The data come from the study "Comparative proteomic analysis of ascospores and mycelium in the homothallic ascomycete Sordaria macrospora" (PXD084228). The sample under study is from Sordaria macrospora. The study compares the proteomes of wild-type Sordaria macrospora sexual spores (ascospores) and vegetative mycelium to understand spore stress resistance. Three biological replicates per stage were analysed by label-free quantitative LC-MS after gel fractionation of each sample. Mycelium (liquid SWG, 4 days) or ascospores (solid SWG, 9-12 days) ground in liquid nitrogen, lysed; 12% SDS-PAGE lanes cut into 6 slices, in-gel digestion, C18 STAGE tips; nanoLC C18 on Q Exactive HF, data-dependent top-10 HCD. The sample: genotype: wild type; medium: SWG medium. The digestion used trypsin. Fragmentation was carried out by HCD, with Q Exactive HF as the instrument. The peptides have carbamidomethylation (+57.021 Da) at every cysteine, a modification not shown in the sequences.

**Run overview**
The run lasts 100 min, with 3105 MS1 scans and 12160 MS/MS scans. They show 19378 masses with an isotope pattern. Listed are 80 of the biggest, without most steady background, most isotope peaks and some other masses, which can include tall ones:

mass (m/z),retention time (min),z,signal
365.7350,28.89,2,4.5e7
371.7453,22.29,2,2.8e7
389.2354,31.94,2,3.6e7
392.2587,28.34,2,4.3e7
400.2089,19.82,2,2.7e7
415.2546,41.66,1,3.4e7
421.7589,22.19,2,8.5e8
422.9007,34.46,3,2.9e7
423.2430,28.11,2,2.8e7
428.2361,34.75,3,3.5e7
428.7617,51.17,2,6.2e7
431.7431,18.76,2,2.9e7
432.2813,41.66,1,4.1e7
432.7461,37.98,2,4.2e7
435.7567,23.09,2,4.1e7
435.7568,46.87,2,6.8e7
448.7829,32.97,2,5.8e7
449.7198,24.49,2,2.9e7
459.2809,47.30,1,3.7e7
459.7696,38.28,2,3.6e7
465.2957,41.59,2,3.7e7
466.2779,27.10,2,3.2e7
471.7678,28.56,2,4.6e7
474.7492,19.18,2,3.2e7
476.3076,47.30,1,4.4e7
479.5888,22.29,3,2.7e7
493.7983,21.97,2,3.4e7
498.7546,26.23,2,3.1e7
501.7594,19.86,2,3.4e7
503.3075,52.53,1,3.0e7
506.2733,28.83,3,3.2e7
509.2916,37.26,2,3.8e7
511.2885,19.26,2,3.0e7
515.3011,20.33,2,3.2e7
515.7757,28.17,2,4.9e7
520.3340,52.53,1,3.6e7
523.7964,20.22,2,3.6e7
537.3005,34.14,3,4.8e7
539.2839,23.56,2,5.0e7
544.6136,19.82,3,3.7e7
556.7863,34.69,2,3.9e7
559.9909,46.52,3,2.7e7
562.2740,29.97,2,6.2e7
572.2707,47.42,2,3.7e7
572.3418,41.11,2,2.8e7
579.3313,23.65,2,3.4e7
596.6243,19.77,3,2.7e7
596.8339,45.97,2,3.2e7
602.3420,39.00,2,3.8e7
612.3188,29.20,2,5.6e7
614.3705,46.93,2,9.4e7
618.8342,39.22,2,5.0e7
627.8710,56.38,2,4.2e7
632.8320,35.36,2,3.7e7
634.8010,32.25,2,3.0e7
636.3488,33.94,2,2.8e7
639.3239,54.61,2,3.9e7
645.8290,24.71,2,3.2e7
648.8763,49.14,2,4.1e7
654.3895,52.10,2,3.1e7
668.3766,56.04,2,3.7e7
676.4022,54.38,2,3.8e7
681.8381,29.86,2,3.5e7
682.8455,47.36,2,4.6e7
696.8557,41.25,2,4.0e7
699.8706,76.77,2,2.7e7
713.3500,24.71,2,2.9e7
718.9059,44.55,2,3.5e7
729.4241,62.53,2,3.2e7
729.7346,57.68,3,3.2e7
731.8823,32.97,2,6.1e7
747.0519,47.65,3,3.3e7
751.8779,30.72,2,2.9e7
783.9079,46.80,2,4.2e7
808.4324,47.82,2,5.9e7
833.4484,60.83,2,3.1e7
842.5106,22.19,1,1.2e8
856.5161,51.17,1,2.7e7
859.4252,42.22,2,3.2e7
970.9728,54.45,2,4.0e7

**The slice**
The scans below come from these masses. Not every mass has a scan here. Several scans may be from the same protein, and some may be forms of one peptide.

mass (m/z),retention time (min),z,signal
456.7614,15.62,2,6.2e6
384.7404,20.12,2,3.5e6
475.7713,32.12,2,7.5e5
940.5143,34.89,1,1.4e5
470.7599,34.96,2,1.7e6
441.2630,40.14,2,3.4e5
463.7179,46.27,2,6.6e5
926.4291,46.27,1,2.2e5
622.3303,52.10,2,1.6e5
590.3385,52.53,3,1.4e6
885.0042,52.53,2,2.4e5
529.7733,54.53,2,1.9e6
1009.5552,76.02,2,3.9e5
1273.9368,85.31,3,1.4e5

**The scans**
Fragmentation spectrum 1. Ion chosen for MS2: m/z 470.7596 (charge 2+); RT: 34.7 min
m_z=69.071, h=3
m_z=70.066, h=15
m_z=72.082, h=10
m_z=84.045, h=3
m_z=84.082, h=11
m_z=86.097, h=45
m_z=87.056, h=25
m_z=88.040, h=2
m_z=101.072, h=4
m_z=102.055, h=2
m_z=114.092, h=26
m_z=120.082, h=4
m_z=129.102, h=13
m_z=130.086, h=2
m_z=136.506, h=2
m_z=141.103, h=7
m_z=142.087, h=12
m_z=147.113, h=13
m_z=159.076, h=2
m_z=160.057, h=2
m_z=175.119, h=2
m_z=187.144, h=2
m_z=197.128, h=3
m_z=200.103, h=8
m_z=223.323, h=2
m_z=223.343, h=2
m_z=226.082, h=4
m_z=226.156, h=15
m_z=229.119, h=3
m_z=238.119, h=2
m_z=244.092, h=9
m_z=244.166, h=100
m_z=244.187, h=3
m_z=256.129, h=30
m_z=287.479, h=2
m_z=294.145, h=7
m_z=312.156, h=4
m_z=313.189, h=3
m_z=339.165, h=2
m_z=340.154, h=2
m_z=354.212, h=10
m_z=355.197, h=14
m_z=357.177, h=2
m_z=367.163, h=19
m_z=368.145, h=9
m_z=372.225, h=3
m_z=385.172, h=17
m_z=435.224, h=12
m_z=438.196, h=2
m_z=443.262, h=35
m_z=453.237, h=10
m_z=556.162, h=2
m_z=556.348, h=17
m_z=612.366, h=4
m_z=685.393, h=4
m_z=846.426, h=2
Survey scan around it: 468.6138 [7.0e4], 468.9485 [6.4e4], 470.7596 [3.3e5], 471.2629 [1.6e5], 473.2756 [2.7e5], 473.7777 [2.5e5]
Ranking:
#1 [+27.9949]-INEIAQPK | 0.90
Protein: 60S ribosomal protein L6 (SMACR_04364, A0A8S9A6G8)
Annotated peaks:
m_z=69.071, h=3, label=unassigned
m_z=70.066, h=15, label=imm(P)
m_z=72.082, h=10, label=unassigned
m_z=84.045, h=3, label=imm(E-H2O)
m_z=84.082, h=11, label=imm(K-NH3)
m_z=86.097, h=45, label=imm(L/I)
m_z=87.056, h=25, label=imm(N)
m_z=88.040, h=2, label=unassigned
m_z=101.072, h=4, label=imm(Q)
m_z=102.055, h=2, label=imm(E)
m_z=114.092, h=26, label=a1
m_z=120.082, h=4, label=unassigned
m_z=129.102, h=13, label=y1-H2O
m_z=130.086, h=2, label=y1-NH3
m_z=136.506, h=2, label=unassigned
m_z=141.103, h=7, label=unassigned
m_z=142.087, h=12, label=b1
m_z=147.113, h=13, label=y1
m_z=159.076, h=2, label=unassigned
m_z=160.057, h=2, label=unassigned
m_z=175.119, h=2, label=unassigned
m_z=187.144, h=2, label=unassigned
m_z=197.128, h=3, label=unassigned
m_z=200.103, h=8, label=internal-AQ
m_z=223.323, h=2, label=unassigned
m_z=223.343, h=2, label=unassigned
m_z=226.082, h=4, label=internal-NE-H2O
m_z=226.156, h=15, label=y2-H2O
m_z=229.119, h=3, label=unassigned
m_z=238.119, h=2, label=b2-H2O
m_z=244.092, h=9, label=internal-NE
m_z=244.166, h=100, label=y2
m_z=244.187, h=3, label=unassigned
m_z=256.129, h=30, label=b2
m_z=287.479, h=2, label=unassigned
m_z=294.145, h=7, label=unassigned
m_z=312.156, h=4, label=unassigned
m_z=313.189, h=3, label=internal-IAQ
m_z=339.165, h=2, label=unassigned
m_z=340.154, h=2, label=unassigned
m_z=354.212, h=10, label=y3-H2O
m_z=355.197, h=14, label=y3-NH3
m_z=357.177, h=2, label=a3
m_z=367.163, h=19, label=b3-H2O
m_z=368.145, h=9, label=b3-NH3
m_z=372.225, h=3, label=y3
m_z=385.172, h=17, label=b3
m_z=435.224, h=12, label=unassigned
m_z=438.196, h=2, label=unassigned
m_z=443.262, h=35, label=y4
m_z=453.237, h=10, label=unassigned
m_z=556.162, h=2, label=unassigned
m_z=556.348, h=17, label=y5
m_z=612.366, h=4, label=unassigned
m_z=685.393, h=4, label=y6
m_z=846.426, h=2, label=unassigned

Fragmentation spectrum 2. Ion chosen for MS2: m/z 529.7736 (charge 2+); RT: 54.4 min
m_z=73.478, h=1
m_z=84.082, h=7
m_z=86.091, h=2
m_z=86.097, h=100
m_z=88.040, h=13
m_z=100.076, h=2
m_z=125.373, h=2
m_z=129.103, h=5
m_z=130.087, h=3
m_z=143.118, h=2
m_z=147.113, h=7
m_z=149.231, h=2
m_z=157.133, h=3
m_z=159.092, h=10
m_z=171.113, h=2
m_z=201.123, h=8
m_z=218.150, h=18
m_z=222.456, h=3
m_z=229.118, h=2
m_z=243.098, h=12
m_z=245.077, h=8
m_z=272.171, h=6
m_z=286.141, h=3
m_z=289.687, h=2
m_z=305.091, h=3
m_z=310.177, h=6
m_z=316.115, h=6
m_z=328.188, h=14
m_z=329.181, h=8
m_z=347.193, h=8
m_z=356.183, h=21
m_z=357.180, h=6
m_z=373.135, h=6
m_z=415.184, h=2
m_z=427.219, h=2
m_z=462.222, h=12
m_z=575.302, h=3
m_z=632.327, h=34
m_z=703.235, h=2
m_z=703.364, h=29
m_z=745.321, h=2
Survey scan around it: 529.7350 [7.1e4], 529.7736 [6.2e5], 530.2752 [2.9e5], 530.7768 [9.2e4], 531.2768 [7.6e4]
Ranking:
#1 [+27.9949]-VDLAGIDEAK | 0.90
Protein: 60S ribosomal protein L6 (SMACR_04364, A0A8S9A6G8)
Annotated peaks:
m_z=73.478, h=1, label=unassigned
m_z=84.082, h=7, label=imm(K-NH3)
m_z=86.091, h=2, label=unassigned
m_z=86.097, h=100, label=imm(L/I)
m_z=88.040, h=13, label=imm(D)
m_z=100.076, h=2, label=a1
m_z=125.373, h=2, label=unassigned
m_z=129.103, h=5, label=y1-H2O
m_z=130.087, h=3, label=y1-NH3
m_z=143.118, h=2, label=internal-GI-CO
m_z=147.113, h=7, label=y1
m_z=149.231, h=2, label=unassigned
m_z=157.133, h=3, label=unassigned
m_z=159.092, h=10, label=unassigned
m_z=171.113, h=2, label=internal-GI
m_z=201.123, h=8, label=y2-NH3
m_z=218.150, h=18, label=y2
m_z=222.456, h=3, label=unassigned
m_z=229.118, h=2, label=internal-DL
m_z=243.098, h=12, label=b2
m_z=245.077, h=8, label=internal-DE
m_z=272.171, h=6, label=unassigned
m_z=286.141, h=3, label=internal-GID
m_z=289.687, h=2, label=unassigned
m_z=305.091, h=3, label=unassigned
m_z=310.177, h=6, label=unassigned
m_z=316.115, h=6, label=internal-DEA
m_z=328.188, h=14, label=a3
m_z=329.181, h=8, label=y3-H2O
m_z=347.193, h=8, label=y3
m_z=356.183, h=21, label=b3
m_z=357.180, h=6, label=internal-DLAG
m_z=373.135, h=6, label=unassigned
m_z=415.184, h=2, label=internal-GIDE
m_z=427.219, h=2, label=b4
m_z=462.222, h=12, label=y4
m_z=575.302, h=3, label=y5
m_z=632.327, h=34, label=y6
m_z=703.235, h=2, label=unassigned
m_z=703.364, h=29, label=y7
m_z=745.321, h=2, label=unassigned

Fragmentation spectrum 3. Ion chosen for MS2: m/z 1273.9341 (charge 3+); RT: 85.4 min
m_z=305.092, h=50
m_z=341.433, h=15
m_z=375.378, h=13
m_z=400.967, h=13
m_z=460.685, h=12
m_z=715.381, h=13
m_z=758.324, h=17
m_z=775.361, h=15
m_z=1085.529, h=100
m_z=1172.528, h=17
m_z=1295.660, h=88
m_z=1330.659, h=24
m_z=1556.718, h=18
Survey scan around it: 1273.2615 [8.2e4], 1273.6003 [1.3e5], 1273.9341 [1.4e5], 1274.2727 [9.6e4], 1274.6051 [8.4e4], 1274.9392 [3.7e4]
Ranking:
#1 IDDGNLFPTDPAGVSFADNPAFCTPLPESGPDWIGK as its M+2 isotope | 0.55
#2 other | 0.45
Protein: MOB2 protein (SMACR_04592, A0A8S9A766), if the peptide is right
Annotated peaks:
m_z=305.092, h=50, label=unassigned
m_z=341.433, h=15, label=unassigned
m_z=375.378, h=13, label=unassigned
m_z=400.967, h=13, label=unassigned
m_z=460.685, h=12, label=unassigned
m_z=715.381, h=13, label=y6
m_z=758.324, h=17, label=b7-NH3
m_z=775.361, h=15, label=b7
m_z=1085.529, h=100, label=y10
m_z=1172.528, h=17, label=unassigned
m_z=1295.660, h=88, label=y12
m_z=1330.659, h=24, label=unassigned
m_z=1556.718, h=18, label=y14

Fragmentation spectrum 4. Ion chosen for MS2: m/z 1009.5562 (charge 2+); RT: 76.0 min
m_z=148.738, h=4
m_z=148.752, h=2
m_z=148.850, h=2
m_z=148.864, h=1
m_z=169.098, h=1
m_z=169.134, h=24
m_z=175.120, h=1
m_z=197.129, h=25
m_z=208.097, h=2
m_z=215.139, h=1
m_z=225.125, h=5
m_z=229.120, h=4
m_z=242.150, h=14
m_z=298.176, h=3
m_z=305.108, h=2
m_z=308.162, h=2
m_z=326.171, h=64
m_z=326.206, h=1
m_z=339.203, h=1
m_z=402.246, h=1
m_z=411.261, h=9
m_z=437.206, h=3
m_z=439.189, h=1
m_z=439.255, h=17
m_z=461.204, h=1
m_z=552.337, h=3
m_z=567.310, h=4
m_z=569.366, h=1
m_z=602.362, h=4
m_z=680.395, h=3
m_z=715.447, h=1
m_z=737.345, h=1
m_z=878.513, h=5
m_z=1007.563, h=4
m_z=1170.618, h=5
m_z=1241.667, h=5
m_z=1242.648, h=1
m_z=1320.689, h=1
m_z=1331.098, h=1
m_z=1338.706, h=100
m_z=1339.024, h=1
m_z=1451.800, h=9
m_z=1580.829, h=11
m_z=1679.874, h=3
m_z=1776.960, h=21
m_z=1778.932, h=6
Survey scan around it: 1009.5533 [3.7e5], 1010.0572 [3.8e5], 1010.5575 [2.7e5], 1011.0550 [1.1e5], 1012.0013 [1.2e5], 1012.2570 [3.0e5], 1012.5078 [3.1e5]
Ranking:
#1 LQPVEIPAYEYLSLVQR | 0.99
Protein: MOB2 protein (SMACR_04592, A0A8S9A766)
Annotated peaks:
m_z=148.738, h=4, label=unassigned
m_z=148.752, h=2, label=unassigned
m_z=148.850, h=2, label=unassigned
m_z=148.864, h=1, label=unassigned
m_z=169.098, h=1, label=internal-PA
m_z=169.134, h=24, label=internal-PV-CO
m_z=175.120, h=1, label=y1
m_z=197.129, h=25, label=internal-PV
m_z=208.097, h=2, label=unassigned
m_z=215.139, h=1, label=unassigned
m_z=225.125, h=5, label=b2-NH3
m_z=229.120, h=4, label=internal-VE
m_z=242.150, h=14, label=b2
m_z=298.176, h=3, label=unassigned
m_z=305.108, h=2, label=unassigned
m_z=308.162, h=2, label=internal-PVE-H2O
m_z=326.171, h=64, label=internal-PVE
m_z=326.206, h=1, label=unassigned
m_z=339.203, h=1, label=b3
m_z=402.246, h=1, label=y3
m_z=411.261, h=9, label=unassigned
m_z=437.206, h=3, label=unassigned
m_z=439.189, h=1, label=unassigned
m_z=439.255, h=17, label=internal-PVEI
m_z=461.204, h=1, label=internal-PAYE
m_z=552.337, h=3, label=unassigned
m_z=567.310, h=4, label=b5
m_z=569.366, h=1, label=unassigned
m_z=602.362, h=4, label=y5
m_z=680.395, h=3, label=b6
m_z=715.447, h=1, label=y6
m_z=737.345, h=1, label=unassigned
m_z=878.513, h=5, label=y7
m_z=1007.563, h=4, label=y8
m_z=1170.618, h=5, label=y9
m_z=1241.667, h=5, label=y10
m_z=1242.648, h=1, label=unassigned
m_z=1320.689, h=1, label=y11-H2O
m_z=1331.098, h=1, label=unassigned
m_z=1338.706, h=100, label=y11
m_z=1339.024, h=1, label=unassigned
m_z=1451.800, h=9, label=y12
m_z=1580.829, h=11, label=y13
m_z=1679.874, h=3, label=y14
m_z=1776.960, h=21, label=y15
m_z=1778.932, h=6, label=unassigned

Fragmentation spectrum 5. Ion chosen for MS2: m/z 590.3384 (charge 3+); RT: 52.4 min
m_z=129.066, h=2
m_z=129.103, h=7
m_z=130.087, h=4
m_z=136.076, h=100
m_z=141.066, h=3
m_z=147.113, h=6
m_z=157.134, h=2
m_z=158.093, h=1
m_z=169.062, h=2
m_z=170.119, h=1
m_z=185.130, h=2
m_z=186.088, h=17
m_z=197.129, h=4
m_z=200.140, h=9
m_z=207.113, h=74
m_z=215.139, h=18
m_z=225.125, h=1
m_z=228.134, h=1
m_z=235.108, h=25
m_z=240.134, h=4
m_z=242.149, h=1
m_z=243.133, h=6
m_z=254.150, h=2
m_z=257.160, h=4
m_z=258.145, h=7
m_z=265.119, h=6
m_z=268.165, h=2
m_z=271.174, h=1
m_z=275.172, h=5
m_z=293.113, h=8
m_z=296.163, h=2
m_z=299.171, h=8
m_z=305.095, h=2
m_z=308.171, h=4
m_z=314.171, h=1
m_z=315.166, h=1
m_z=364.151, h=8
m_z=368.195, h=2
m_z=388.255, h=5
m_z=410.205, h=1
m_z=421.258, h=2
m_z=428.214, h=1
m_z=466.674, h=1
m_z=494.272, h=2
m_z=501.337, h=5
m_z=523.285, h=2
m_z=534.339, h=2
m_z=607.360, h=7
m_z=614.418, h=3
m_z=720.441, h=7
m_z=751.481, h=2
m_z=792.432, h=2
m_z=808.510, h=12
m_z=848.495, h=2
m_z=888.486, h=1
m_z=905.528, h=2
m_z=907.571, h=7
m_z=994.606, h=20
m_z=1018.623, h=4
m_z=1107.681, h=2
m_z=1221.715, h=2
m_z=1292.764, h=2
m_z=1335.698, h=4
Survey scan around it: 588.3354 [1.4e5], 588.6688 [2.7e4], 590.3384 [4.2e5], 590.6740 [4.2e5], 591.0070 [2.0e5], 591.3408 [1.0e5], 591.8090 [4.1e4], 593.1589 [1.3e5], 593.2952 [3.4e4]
Ranking:
#1 AYEIANISVGHLLIQK | 0.99
Protein: MOB2 protein (SMACR_04592, A0A8S9A766)
Annotated peaks:
m_z=129.066, h=2, label=unassigned
m_z=129.103, h=7, label=y1-H2O
m_z=130.087, h=4, label=y1-NH3
m_z=136.076, h=100, label=imm(Y)
m_z=141.066, h=3, label=unassigned
m_z=147.113, h=6, label=y1
m_z=157.134, h=2, label=internal-IA-CO
m_z=158.093, h=1, label=internal-AN-CO
m_z=169.062, h=2, label=unassigned
m_z=170.119, h=1, label=unassigned
m_z=185.130, h=2, label=internal-IA
m_z=186.088, h=17, label=internal-AN
m_z=197.129, h=4, label=unassigned
m_z=200.140, h=9, label=internal-NI-CO
m_z=207.113, h=74, label=a2
m_z=215.139, h=18, label=internal-EI-CO
m_z=225.125, h=1, label=internal-EI-H2O
m_z=228.134, h=1, label=internal-NI
m_z=235.108, h=25, label=b2
m_z=240.134, h=4, label=unassigned
m_z=242.149, h=1, label=internal-IQ
m_z=243.133, h=6, label=internal-EI
m_z=254.150, h=2, label=unassigned
m_z=257.160, h=4, label=y2-H2O
m_z=258.145, h=7, label=y2-NH3
m_z=265.119, h=6, label=internal-YE-CO
m_z=268.165, h=2, label=unassigned
m_z=271.174, h=1, label=unassigned
m_z=275.172, h=5, label=y2
m_z=293.113, h=8, label=internal-YE
m_z=296.163, h=2, label=internal-EIA-H2O
m_z=299.171, h=8, label=internal-IAN
m_z=305.095, h=2, label=unassigned
m_z=308.171, h=4, label=internal-GHL
m_z=314.171, h=1, label=internal-EIA
m_z=315.166, h=1, label=internal-NIS
m_z=364.151, h=8, label=b3
m_z=368.195, h=2, label=unassigned
m_z=388.255, h=5, label=y3
m_z=410.205, h=1, label=unassigned
m_z=421.258, h=2, label=internal-GHLL
m_z=428.214, h=1, label=internal-EIAN
m_z=466.674, h=1, label=unassigned
m_z=494.272, h=2, label=unassigned
m_z=501.337, h=5, label=y4
m_z=523.285, h=2, label=unassigned
m_z=534.339, h=2, label=unassigned
m_z=607.360, h=7, label=unassigned
m_z=614.418, h=3, label=y5
m_z=720.441, h=7, label=unassigned
m_z=751.481, h=2, label=y6
m_z=792.432, h=2, label=unassigned
m_z=808.510, h=12, label=y7
m_z=848.495, h=2, label=unassigned
m_z=888.486, h=1, label=unassigned
m_z=905.528, h=2, label=unassigned
m_z=907.571, h=7, label=y8
m_z=994.606, h=20, label=y9
m_z=1018.623, h=4, label=unassigned
m_z=1107.681, h=2, label=y10
m_z=1221.715, h=2, label=y11
m_z=1292.764, h=2, label=y12
m_z=1335.698, h=4, label=unassigned

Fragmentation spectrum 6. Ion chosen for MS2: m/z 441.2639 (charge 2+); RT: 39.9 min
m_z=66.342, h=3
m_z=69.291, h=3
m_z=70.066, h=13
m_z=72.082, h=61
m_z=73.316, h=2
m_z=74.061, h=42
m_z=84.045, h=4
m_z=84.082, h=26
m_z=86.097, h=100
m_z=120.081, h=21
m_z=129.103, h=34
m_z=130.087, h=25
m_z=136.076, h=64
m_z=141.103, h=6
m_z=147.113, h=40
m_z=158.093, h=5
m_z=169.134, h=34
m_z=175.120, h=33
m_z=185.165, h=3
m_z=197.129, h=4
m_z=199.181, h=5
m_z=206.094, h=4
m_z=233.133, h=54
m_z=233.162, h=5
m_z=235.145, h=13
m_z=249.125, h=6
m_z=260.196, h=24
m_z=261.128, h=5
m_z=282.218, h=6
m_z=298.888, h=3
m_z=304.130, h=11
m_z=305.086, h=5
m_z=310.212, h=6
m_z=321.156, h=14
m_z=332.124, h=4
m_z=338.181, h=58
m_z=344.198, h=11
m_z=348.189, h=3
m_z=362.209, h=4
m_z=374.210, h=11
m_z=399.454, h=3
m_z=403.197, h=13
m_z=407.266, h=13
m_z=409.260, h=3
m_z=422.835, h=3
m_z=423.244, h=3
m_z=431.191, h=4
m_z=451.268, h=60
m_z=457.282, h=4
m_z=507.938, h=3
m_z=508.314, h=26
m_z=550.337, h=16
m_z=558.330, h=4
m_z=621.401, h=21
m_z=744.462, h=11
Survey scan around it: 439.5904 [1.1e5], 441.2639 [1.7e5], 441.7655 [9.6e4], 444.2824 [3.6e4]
Ranking:
#1 M[+15.9949]LITFIK | 0.99
Protein: MOB2 protein (SMACR_04592, A0A8S9A766)
Annotated peaks:
m_z=66.342, h=3, label=unassigned
m_z=69.291, h=3, label=unassigned
m_z=70.066, h=13, label=unassigned
m_z=72.082, h=61, label=unassigned
m_z=73.316, h=2, label=unassigned
m_z=74.061, h=42, label=imm(T)
m_z=84.045, h=4, label=unassigned
m_z=84.082, h=26, label=imm(K-NH3)
m_z=86.097, h=100, label=imm(L/I)
m_z=120.081, h=21, label=imm(F)
m_z=129.103, h=34, label=y1-H2O
m_z=130.087, h=25, label=y1-NH3
m_z=136.076, h=64, label=unassigned
m_z=141.103, h=6, label=unassigned
m_z=147.113, h=40, label=y1
m_z=158.093, h=5, label=unassigned
m_z=169.134, h=34, label=unassigned
m_z=175.120, h=33, label=unassigned
m_z=185.165, h=3, label=unassigned
m_z=197.129, h=4, label=b2-CH4SO
m_z=199.181, h=5, label=unassigned
m_z=206.094, h=4, label=unassigned
m_z=233.133, h=54, label=a2
m_z=233.162, h=5, label=unassigned
m_z=235.145, h=13, label=unassigned
m_z=249.125, h=6, label=unassigned
m_z=260.196, h=24, label=y2
m_z=261.128, h=5, label=b2
m_z=282.218, h=6, label=unassigned
m_z=298.888, h=3, label=unassigned
m_z=304.130, h=11, label=unassigned
m_z=305.086, h=5, label=unassigned
m_z=310.212, h=6, label=b3-CH4SO
m_z=321.156, h=14, label=unassigned
m_z=332.124, h=4, label=unassigned
m_z=338.181, h=58, label=unassigned
m_z=344.198, h=11, label=internal-ITF-H2O
m_z=348.189, h=3, label=unassigned
m_z=362.209, h=4, label=internal-ITF
m_z=374.210, h=11, label=b3
m_z=399.454, h=3, label=unassigned
m_z=403.197, h=13, label=unassigned
m_z=407.266, h=13, label=y3
m_z=409.260, h=3, label=unassigned
m_z=422.835, h=3, label=unassigned
m_z=423.244, h=3, label=unassigned
m_z=431.191, h=4, label=unassigned
m_z=451.268, h=60, label=unassigned
m_z=457.282, h=4, label=unassigned
m_z=507.938, h=3, label=unassigned
m_z=508.314, h=26, label=y4
m_z=550.337, h=16, label=unassigned
m_z=558.330, h=4, label=b5-CH4SO
m_z=621.401, h=21, label=y5
m_z=744.462, h=11, label=unassigned

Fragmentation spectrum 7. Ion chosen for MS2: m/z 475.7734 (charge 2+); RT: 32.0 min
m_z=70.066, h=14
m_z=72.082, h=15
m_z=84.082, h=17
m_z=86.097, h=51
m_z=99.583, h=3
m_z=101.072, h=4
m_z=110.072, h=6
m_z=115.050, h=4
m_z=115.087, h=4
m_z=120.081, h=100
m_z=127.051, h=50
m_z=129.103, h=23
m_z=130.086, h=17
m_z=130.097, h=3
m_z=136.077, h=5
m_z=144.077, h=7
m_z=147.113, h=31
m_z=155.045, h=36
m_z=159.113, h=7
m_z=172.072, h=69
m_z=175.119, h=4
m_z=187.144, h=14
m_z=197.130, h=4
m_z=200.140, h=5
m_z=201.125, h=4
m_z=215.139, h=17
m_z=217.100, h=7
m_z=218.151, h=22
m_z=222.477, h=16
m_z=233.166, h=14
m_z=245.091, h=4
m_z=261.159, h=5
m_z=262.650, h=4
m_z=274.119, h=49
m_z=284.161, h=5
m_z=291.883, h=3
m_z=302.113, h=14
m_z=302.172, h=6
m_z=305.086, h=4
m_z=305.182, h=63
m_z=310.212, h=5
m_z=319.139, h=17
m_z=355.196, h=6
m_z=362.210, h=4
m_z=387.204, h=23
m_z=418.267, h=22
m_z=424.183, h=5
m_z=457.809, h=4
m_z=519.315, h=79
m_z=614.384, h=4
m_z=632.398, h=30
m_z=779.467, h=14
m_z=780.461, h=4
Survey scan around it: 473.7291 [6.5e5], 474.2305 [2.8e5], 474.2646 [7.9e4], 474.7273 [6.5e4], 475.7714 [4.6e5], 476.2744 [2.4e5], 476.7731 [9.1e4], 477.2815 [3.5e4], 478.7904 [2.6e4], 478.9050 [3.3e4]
Ranking:
#1 GNFLTLSAK | 0.99
Protein: MOB2 protein (SMACR_04592, A0A8S9A766)
Annotated peaks:
m_z=70.066, h=14, label=unassigned
m_z=72.082, h=15, label=unassigned
m_z=84.082, h=17, label=imm(K-NH3)
m_z=86.097, h=51, label=imm(L/I)
m_z=99.583, h=3, label=unassigned
m_z=101.072, h=4, label=unassigned
m_z=110.072, h=6, label=unassigned
m_z=115.050, h=4, label=unassigned
m_z=115.087, h=4, label=unassigned
m_z=120.081, h=100, label=imm(F)
m_z=127.051, h=50, label=unassigned
m_z=129.103, h=23, label=y1-H2O
m_z=130.086, h=17, label=y1-NH3
m_z=130.097, h=3, label=unassigned
m_z=136.077, h=5, label=unassigned
m_z=144.077, h=7, label=a2
m_z=147.113, h=31, label=y1
m_z=155.045, h=36, label=b2-NH3
m_z=159.113, h=7, label=unassigned
m_z=172.072, h=69, label=b2
m_z=175.119, h=4, label=unassigned
m_z=187.144, h=14, label=internal-LT-CO
m_z=197.130, h=4, label=internal-LT-H2O
m_z=200.140, h=5, label=y2-H2O
m_z=201.125, h=4, label=y2-NH3
m_z=215.139, h=17, label=internal-LT
m_z=217.100, h=7, label=unassigned
m_z=218.151, h=22, label=y2
m_z=222.477, h=16, label=unassigned
m_z=233.166, h=14, label=internal-FL-CO
m_z=245.091, h=4, label=unassigned
m_z=261.159, h=5, label=internal-FL
m_z=262.650, h=4, label=unassigned
m_z=274.119, h=49, label=unassigned
m_z=284.161, h=5, label=internal-TLS-H2O
m_z=291.883, h=3, label=unassigned
m_z=302.113, h=14, label=b3-NH3
m_z=302.172, h=6, label=internal-TLS
m_z=305.086, h=4, label=unassigned
m_z=305.182, h=63, label=y3
m_z=310.212, h=5, label=unassigned
m_z=319.139, h=17, label=b3
m_z=355.196, h=6, label=unassigned
m_z=362.210, h=4, label=internal-FLT
m_z=387.204, h=23, label=unassigned
m_z=418.267, h=22, label=y4
m_z=424.183, h=5, label=unassigned
m_z=457.809, h=4, label=unassigned
m_z=519.315, h=79, label=y5
m_z=614.384, h=4, label=y6-H2O
m_z=632.398, h=30, label=y6
m_z=779.467, h=14, label=y7
m_z=780.461, h=4, label=unassigned

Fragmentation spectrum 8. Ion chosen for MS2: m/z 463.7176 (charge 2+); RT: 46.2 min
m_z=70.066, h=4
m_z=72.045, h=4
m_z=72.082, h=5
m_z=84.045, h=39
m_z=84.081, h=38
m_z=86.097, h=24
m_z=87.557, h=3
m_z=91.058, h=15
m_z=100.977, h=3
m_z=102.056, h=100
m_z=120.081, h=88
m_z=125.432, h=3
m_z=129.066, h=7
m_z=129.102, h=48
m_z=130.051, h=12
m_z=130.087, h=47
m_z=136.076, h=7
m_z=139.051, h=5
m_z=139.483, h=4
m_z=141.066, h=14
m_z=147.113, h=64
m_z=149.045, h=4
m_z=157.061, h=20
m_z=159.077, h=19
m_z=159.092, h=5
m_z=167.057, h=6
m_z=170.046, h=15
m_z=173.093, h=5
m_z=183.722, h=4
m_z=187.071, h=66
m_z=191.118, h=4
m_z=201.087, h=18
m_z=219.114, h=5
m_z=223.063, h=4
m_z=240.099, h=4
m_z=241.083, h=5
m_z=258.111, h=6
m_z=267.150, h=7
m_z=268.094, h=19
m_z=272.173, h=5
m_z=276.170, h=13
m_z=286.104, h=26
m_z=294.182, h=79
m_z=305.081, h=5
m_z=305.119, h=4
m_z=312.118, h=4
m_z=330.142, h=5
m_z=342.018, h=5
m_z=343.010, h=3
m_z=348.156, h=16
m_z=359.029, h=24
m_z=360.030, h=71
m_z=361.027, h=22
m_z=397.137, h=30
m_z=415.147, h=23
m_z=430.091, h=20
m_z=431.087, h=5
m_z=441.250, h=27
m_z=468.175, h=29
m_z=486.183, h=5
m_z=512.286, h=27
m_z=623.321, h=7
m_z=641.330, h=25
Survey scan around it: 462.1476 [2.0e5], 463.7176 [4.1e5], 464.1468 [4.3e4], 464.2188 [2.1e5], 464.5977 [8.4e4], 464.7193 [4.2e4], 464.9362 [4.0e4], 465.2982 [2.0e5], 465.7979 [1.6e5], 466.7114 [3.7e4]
Ranking:
#1 [+27.9949]-AGEEAFFK | 0.90
Protein: 60S ribosomal protein L6 (SMACR_04364, A0A8S9A6G8)
Annotated peaks:
m_z=70.066, h=4, label=unassigned
m_z=72.045, h=4, label=a1
m_z=72.082, h=5, label=unassigned
m_z=84.045, h=39, label=imm(E-H2O)
m_z=84.081, h=38, label=imm(K-NH3)
m_z=86.097, h=24, label=unassigned
m_z=87.557, h=3, label=unassigned
m_z=91.058, h=15, label=unassigned
m_z=100.977, h=3, label=unassigned
m_z=102.056, h=100, label=imm(E)
m_z=120.081, h=88, label=imm(F)
m_z=125.432, h=3, label=unassigned
m_z=129.066, h=7, label=a2
m_z=129.102, h=48, label=y1-H2O
m_z=130.051, h=12, label=unassigned
m_z=130.087, h=47, label=y1-NH3
m_z=136.076, h=7, label=unassigned
m_z=139.051, h=5, label=b2-H2O
m_z=139.483, h=4, label=unassigned
m_z=141.066, h=14, label=unassigned
m_z=147.113, h=64, label=y1
m_z=149.045, h=4, label=unassigned
m_z=157.061, h=20, label=b2
m_z=159.077, h=19, label=internal-GE-CO
m_z=159.092, h=5, label=unassigned
m_z=167.057, h=6, label=unassigned
m_z=170.046, h=15, label=unassigned
m_z=173.093, h=5, label=internal-EA-CO
m_z=183.722, h=4, label=unassigned
m_z=187.071, h=66, label=internal-GE
m_z=191.118, h=4, label=internal-AF-CO
m_z=201.087, h=18, label=internal-EA
m_z=219.114, h=5, label=internal-AF
m_z=223.063, h=4, label=unassigned
m_z=240.099, h=4, label=unassigned
m_z=241.083, h=5, label=unassigned
m_z=258.111, h=6, label=a3
m_z=267.150, h=7, label=unassigned
m_z=268.094, h=19, label=b3-H2O
m_z=272.173, h=5, label=unassigned
m_z=276.170, h=13, label=y2-H2O
m_z=286.104, h=26, label=b3
m_z=294.182, h=79, label=y2
m_z=305.081, h=5, label=unassigned
m_z=305.119, h=4, label=unassigned
m_z=312.118, h=4, label=unassigned
m_z=330.142, h=5, label=unassigned
m_z=342.018, h=5, label=unassigned
m_z=343.010, h=3, label=unassigned
m_z=348.156, h=16, label=internal-EAF
m_z=359.029, h=24, label=unassigned
m_z=360.030, h=71, label=unassigned
m_z=361.027, h=22, label=unassigned
m_z=397.137, h=30, label=b4-H2O
m_z=415.147, h=23, label=b4
m_z=430.091, h=20, label=unassigned
m_z=431.087, h=5, label=unassigned
m_z=441.250, h=27, label=y3
m_z=468.175, h=29, label=b5-H2O
m_z=486.183, h=5, label=b5
m_z=512.286, h=27, label=y4
m_z=623.321, h=7, label=y5-H2O
m_z=641.330, h=25, label=y5

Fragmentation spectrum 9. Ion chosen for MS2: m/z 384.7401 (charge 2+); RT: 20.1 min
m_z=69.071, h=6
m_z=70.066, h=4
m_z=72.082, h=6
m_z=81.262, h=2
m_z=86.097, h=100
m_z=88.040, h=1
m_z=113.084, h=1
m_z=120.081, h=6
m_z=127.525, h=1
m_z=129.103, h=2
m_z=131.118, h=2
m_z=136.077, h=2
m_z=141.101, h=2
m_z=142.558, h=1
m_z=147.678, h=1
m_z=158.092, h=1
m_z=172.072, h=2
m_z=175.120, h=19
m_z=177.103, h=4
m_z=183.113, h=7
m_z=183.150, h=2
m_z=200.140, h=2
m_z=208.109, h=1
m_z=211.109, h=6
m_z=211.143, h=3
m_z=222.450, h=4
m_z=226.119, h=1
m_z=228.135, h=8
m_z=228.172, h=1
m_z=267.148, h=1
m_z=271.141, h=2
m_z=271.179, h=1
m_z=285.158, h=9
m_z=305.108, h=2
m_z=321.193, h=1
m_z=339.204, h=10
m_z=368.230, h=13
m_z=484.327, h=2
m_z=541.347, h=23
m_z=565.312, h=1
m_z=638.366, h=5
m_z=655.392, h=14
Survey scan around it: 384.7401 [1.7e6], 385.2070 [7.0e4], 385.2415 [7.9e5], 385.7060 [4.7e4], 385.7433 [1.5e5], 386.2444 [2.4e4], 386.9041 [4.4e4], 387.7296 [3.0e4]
Ranking:
#1 INGVPLR | 0.95
Protein: 60S ribosomal protein L6 (SMACR_04364, A0A8S9A6G8)
Annotated peaks:
m_z=69.071, h=6, label=unassigned
m_z=70.066, h=4, label=imm(P)
m_z=72.082, h=6, label=imm(V)
m_z=81.262, h=2, label=unassigned
m_z=86.097, h=100, label=imm(L/I)
m_z=88.040, h=1, label=unassigned
m_z=113.084, h=1, label=unassigned
m_z=120.081, h=6, label=unassigned
m_z=127.525, h=1, label=unassigned
m_z=129.103, h=2, label=unassigned
m_z=131.118, h=2, label=unassigned
m_z=136.077, h=2, label=unassigned
m_z=141.101, h=2, label=unassigned
m_z=142.558, h=1, label=unassigned
m_z=147.678, h=1, label=unassigned
m_z=158.092, h=1, label=y1-NH3
m_z=172.072, h=2, label=internal-NG
m_z=175.120, h=19, label=y1
m_z=177.103, h=4, label=unassigned
m_z=183.113, h=7, label=unassigned
m_z=183.150, h=2, label=unassigned
m_z=200.140, h=2, label=a2
m_z=208.109, h=1, label=unassigned
m_z=211.109, h=6, label=b2-NH3
m_z=211.143, h=3, label=unassigned
m_z=222.450, h=4, label=unassigned
m_z=226.119, h=1, label=unassigned
m_z=228.135, h=8, label=b2
m_z=228.172, h=1, label=unassigned
m_z=267.148, h=1, label=b3-H2O
m_z=271.141, h=2, label=internal-NGV
m_z=271.179, h=1, label=y5++
m_z=285.158, h=9, label=b3
m_z=305.108, h=2, label=unassigned
m_z=321.193, h=1, label=unassigned
m_z=339.204, h=10, label=unassigned
m_z=368.230, h=13, label=y3-NH3
m_z=484.327, h=2, label=y4
m_z=541.347, h=23, label=y5
m_z=565.312, h=1, label=unassigned
m_z=638.366, h=5, label=y6-NH3
m_z=655.392, h=14, label=y6

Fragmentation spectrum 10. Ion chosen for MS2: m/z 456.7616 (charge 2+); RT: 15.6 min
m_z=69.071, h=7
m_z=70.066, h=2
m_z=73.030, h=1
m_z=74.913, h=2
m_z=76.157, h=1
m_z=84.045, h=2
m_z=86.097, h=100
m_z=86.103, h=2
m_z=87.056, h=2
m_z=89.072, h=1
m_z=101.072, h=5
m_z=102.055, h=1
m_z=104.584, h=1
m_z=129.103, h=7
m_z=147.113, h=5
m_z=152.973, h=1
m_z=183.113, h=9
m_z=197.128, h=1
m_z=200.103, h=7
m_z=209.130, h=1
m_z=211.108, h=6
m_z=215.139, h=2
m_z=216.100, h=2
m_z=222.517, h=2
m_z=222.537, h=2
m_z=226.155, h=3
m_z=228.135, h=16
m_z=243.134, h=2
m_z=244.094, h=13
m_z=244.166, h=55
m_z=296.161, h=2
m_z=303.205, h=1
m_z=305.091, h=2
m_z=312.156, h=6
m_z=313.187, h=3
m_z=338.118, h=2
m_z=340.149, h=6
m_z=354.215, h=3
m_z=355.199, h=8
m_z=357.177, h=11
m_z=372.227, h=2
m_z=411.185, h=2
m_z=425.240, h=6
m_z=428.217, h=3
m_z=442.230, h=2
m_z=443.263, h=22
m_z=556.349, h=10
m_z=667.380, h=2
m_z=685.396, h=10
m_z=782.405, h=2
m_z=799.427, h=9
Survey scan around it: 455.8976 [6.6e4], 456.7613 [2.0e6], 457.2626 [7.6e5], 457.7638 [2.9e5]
Relative to scan 1, the neutral mass is about 28.00 Da lighter. Shared peaks include that scan's y1, y2, y3, y4, y5 and y6. Moved by the same mass: that scan's b2 to 228.135, b3 to 357.177.
Ranking:
#1 INEIAQPK | 0.99
Protein: 60S ribosomal protein L6 (SMACR_04364, A0A8S9A6G8)
Annotated peaks:
m_z=69.071, h=7, label=unassigned
m_z=70.066, h=2, label=imm(P)
m_z=73.030, h=1, label=unassigned
m_z=74.913, h=2, label=unassigned
m_z=76.157, h=1, label=unassigned
m_z=84.045, h=2, label=imm(E-H2O)
m_z=86.097, h=100, label=imm(L/I)
m_z=86.103, h=2, label=unassigned
m_z=87.056, h=2, label=imm(N)
m_z=89.072, h=1, label=unassigned
m_z=101.072, h=5, label=imm(Q)
m_z=102.055, h=1, label=imm(E)
m_z=104.584, h=1, label=unassigned
m_z=129.103, h=7, label=y1-H2O
m_z=147.113, h=5, label=y1
m_z=152.973, h=1, label=unassigned
m_z=183.113, h=9, label=unassigned
m_z=197.128, h=1, label=unassigned
m_z=200.103, h=7, label=internal-AQ
m_z=209.130, h=1, label=unassigned
m_z=211.108, h=6, label=b2-NH3
m_z=215.139, h=2, label=internal-EI-CO
m_z=216.100, h=2, label=internal-NE-CO
m_z=222.517, h=2, label=unassigned
m_z=222.537, h=2, label=unassigned
m_z=226.155, h=3, label=y2-H2O
m_z=228.135, h=16, label=b2
m_z=243.134, h=2, label=internal-EI
m_z=244.094, h=13, label=internal-NE
m_z=244.166, h=55, label=y2
m_z=296.161, h=2, label=unassigned
m_z=303.205, h=1, label=unassigned
m_z=305.091, h=2, label=unassigned
m_z=312.156, h=6, label=unassigned
m_z=313.187, h=3, label=internal-IAQ
m_z=338.118, h=2, label=unassigned
m_z=340.149, h=6, label=b3-NH3
m_z=354.215, h=3, label=y3-H2O
m_z=355.199, h=8, label=y3-NH3
m_z=357.177, h=11, label=b3
m_z=372.227, h=2, label=y3
m_z=411.185, h=2, label=unassigned
m_z=425.240, h=6, label=unassigned
m_z=428.217, h=3, label=internal-NEIA
m_z=442.230, h=2, label=internal-EIAQ
m_z=443.263, h=22, label=y4
m_z=556.349, h=10, label=y5
m_z=667.380, h=2, label=y6-H2O
m_z=685.396, h=10, label=y6
m_z=782.405, h=2, label=y7-NH3
m_z=799.427, h=9, label=y7

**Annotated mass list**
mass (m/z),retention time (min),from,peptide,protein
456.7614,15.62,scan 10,INEIAQPK,60S ribosomal protein L6 (A0A8S9A6G8)
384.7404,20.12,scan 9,INGVPLR,60S ribosomal protein L6 (A0A8S9A6G8)
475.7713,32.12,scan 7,GNFLTLSAK,MOB2 protein (A0A8S9A766)
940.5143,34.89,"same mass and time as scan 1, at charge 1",[+27.9949]-INEIAQPK,60S ribosomal protein L6 (A0A8S9A6G8)
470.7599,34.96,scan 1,[+27.9949]-INEIAQPK,60S ribosomal protein L6 (A0A8S9A6G8)
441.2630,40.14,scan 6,M[+15.9949]LITFIK,MOB2 protein (A0A8S9A766)
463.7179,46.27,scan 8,[+27.9949]-AGEEAFFK,60S ribosomal protein L6 (A0A8S9A6G8)
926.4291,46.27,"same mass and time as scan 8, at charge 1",[+27.9949]-AGEEAFFK,60S ribosomal protein L6 (A0A8S9A6G8)
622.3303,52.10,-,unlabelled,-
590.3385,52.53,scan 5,AYEIANISVGHLLIQK,MOB2 protein (A0A8S9A766)
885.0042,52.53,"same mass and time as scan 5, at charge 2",AYEIANISVGHLLIQK,MOB2 protein (A0A8S9A766)
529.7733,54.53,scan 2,[+27.9949]-VDLAGIDEAK,60S ribosomal protein L6 (A0A8S9A6G8)
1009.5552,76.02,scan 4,LQPVEIPAYEYLSLVQR,MOB2 protein (A0A8S9A766)
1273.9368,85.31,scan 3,IDDGNLFPTDPAGVSFADNPAFCTPLPESGPDWIGK as its M+2 isotope (uncertain),"MOB2 protein (A0A8S9A766), if the peptide is right"

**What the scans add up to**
- Scans 1, 2, 8, 9 and 10: 4 peptides of 60S ribosomal protein L6 (SMACR_04364, A0A8S9A6G8). These scans cover residues 91-97, 111-128 and 139-146 of its 202 residues.
- Scans 4, 5, 6 and 7: 4 peptides of MOB2 protein (SMACR_04592, A0A8S9A766). These scans cover residues 105-113, 133-139, 175-191 and 319-334 of its 341 residues. Scan 3 may belong here too.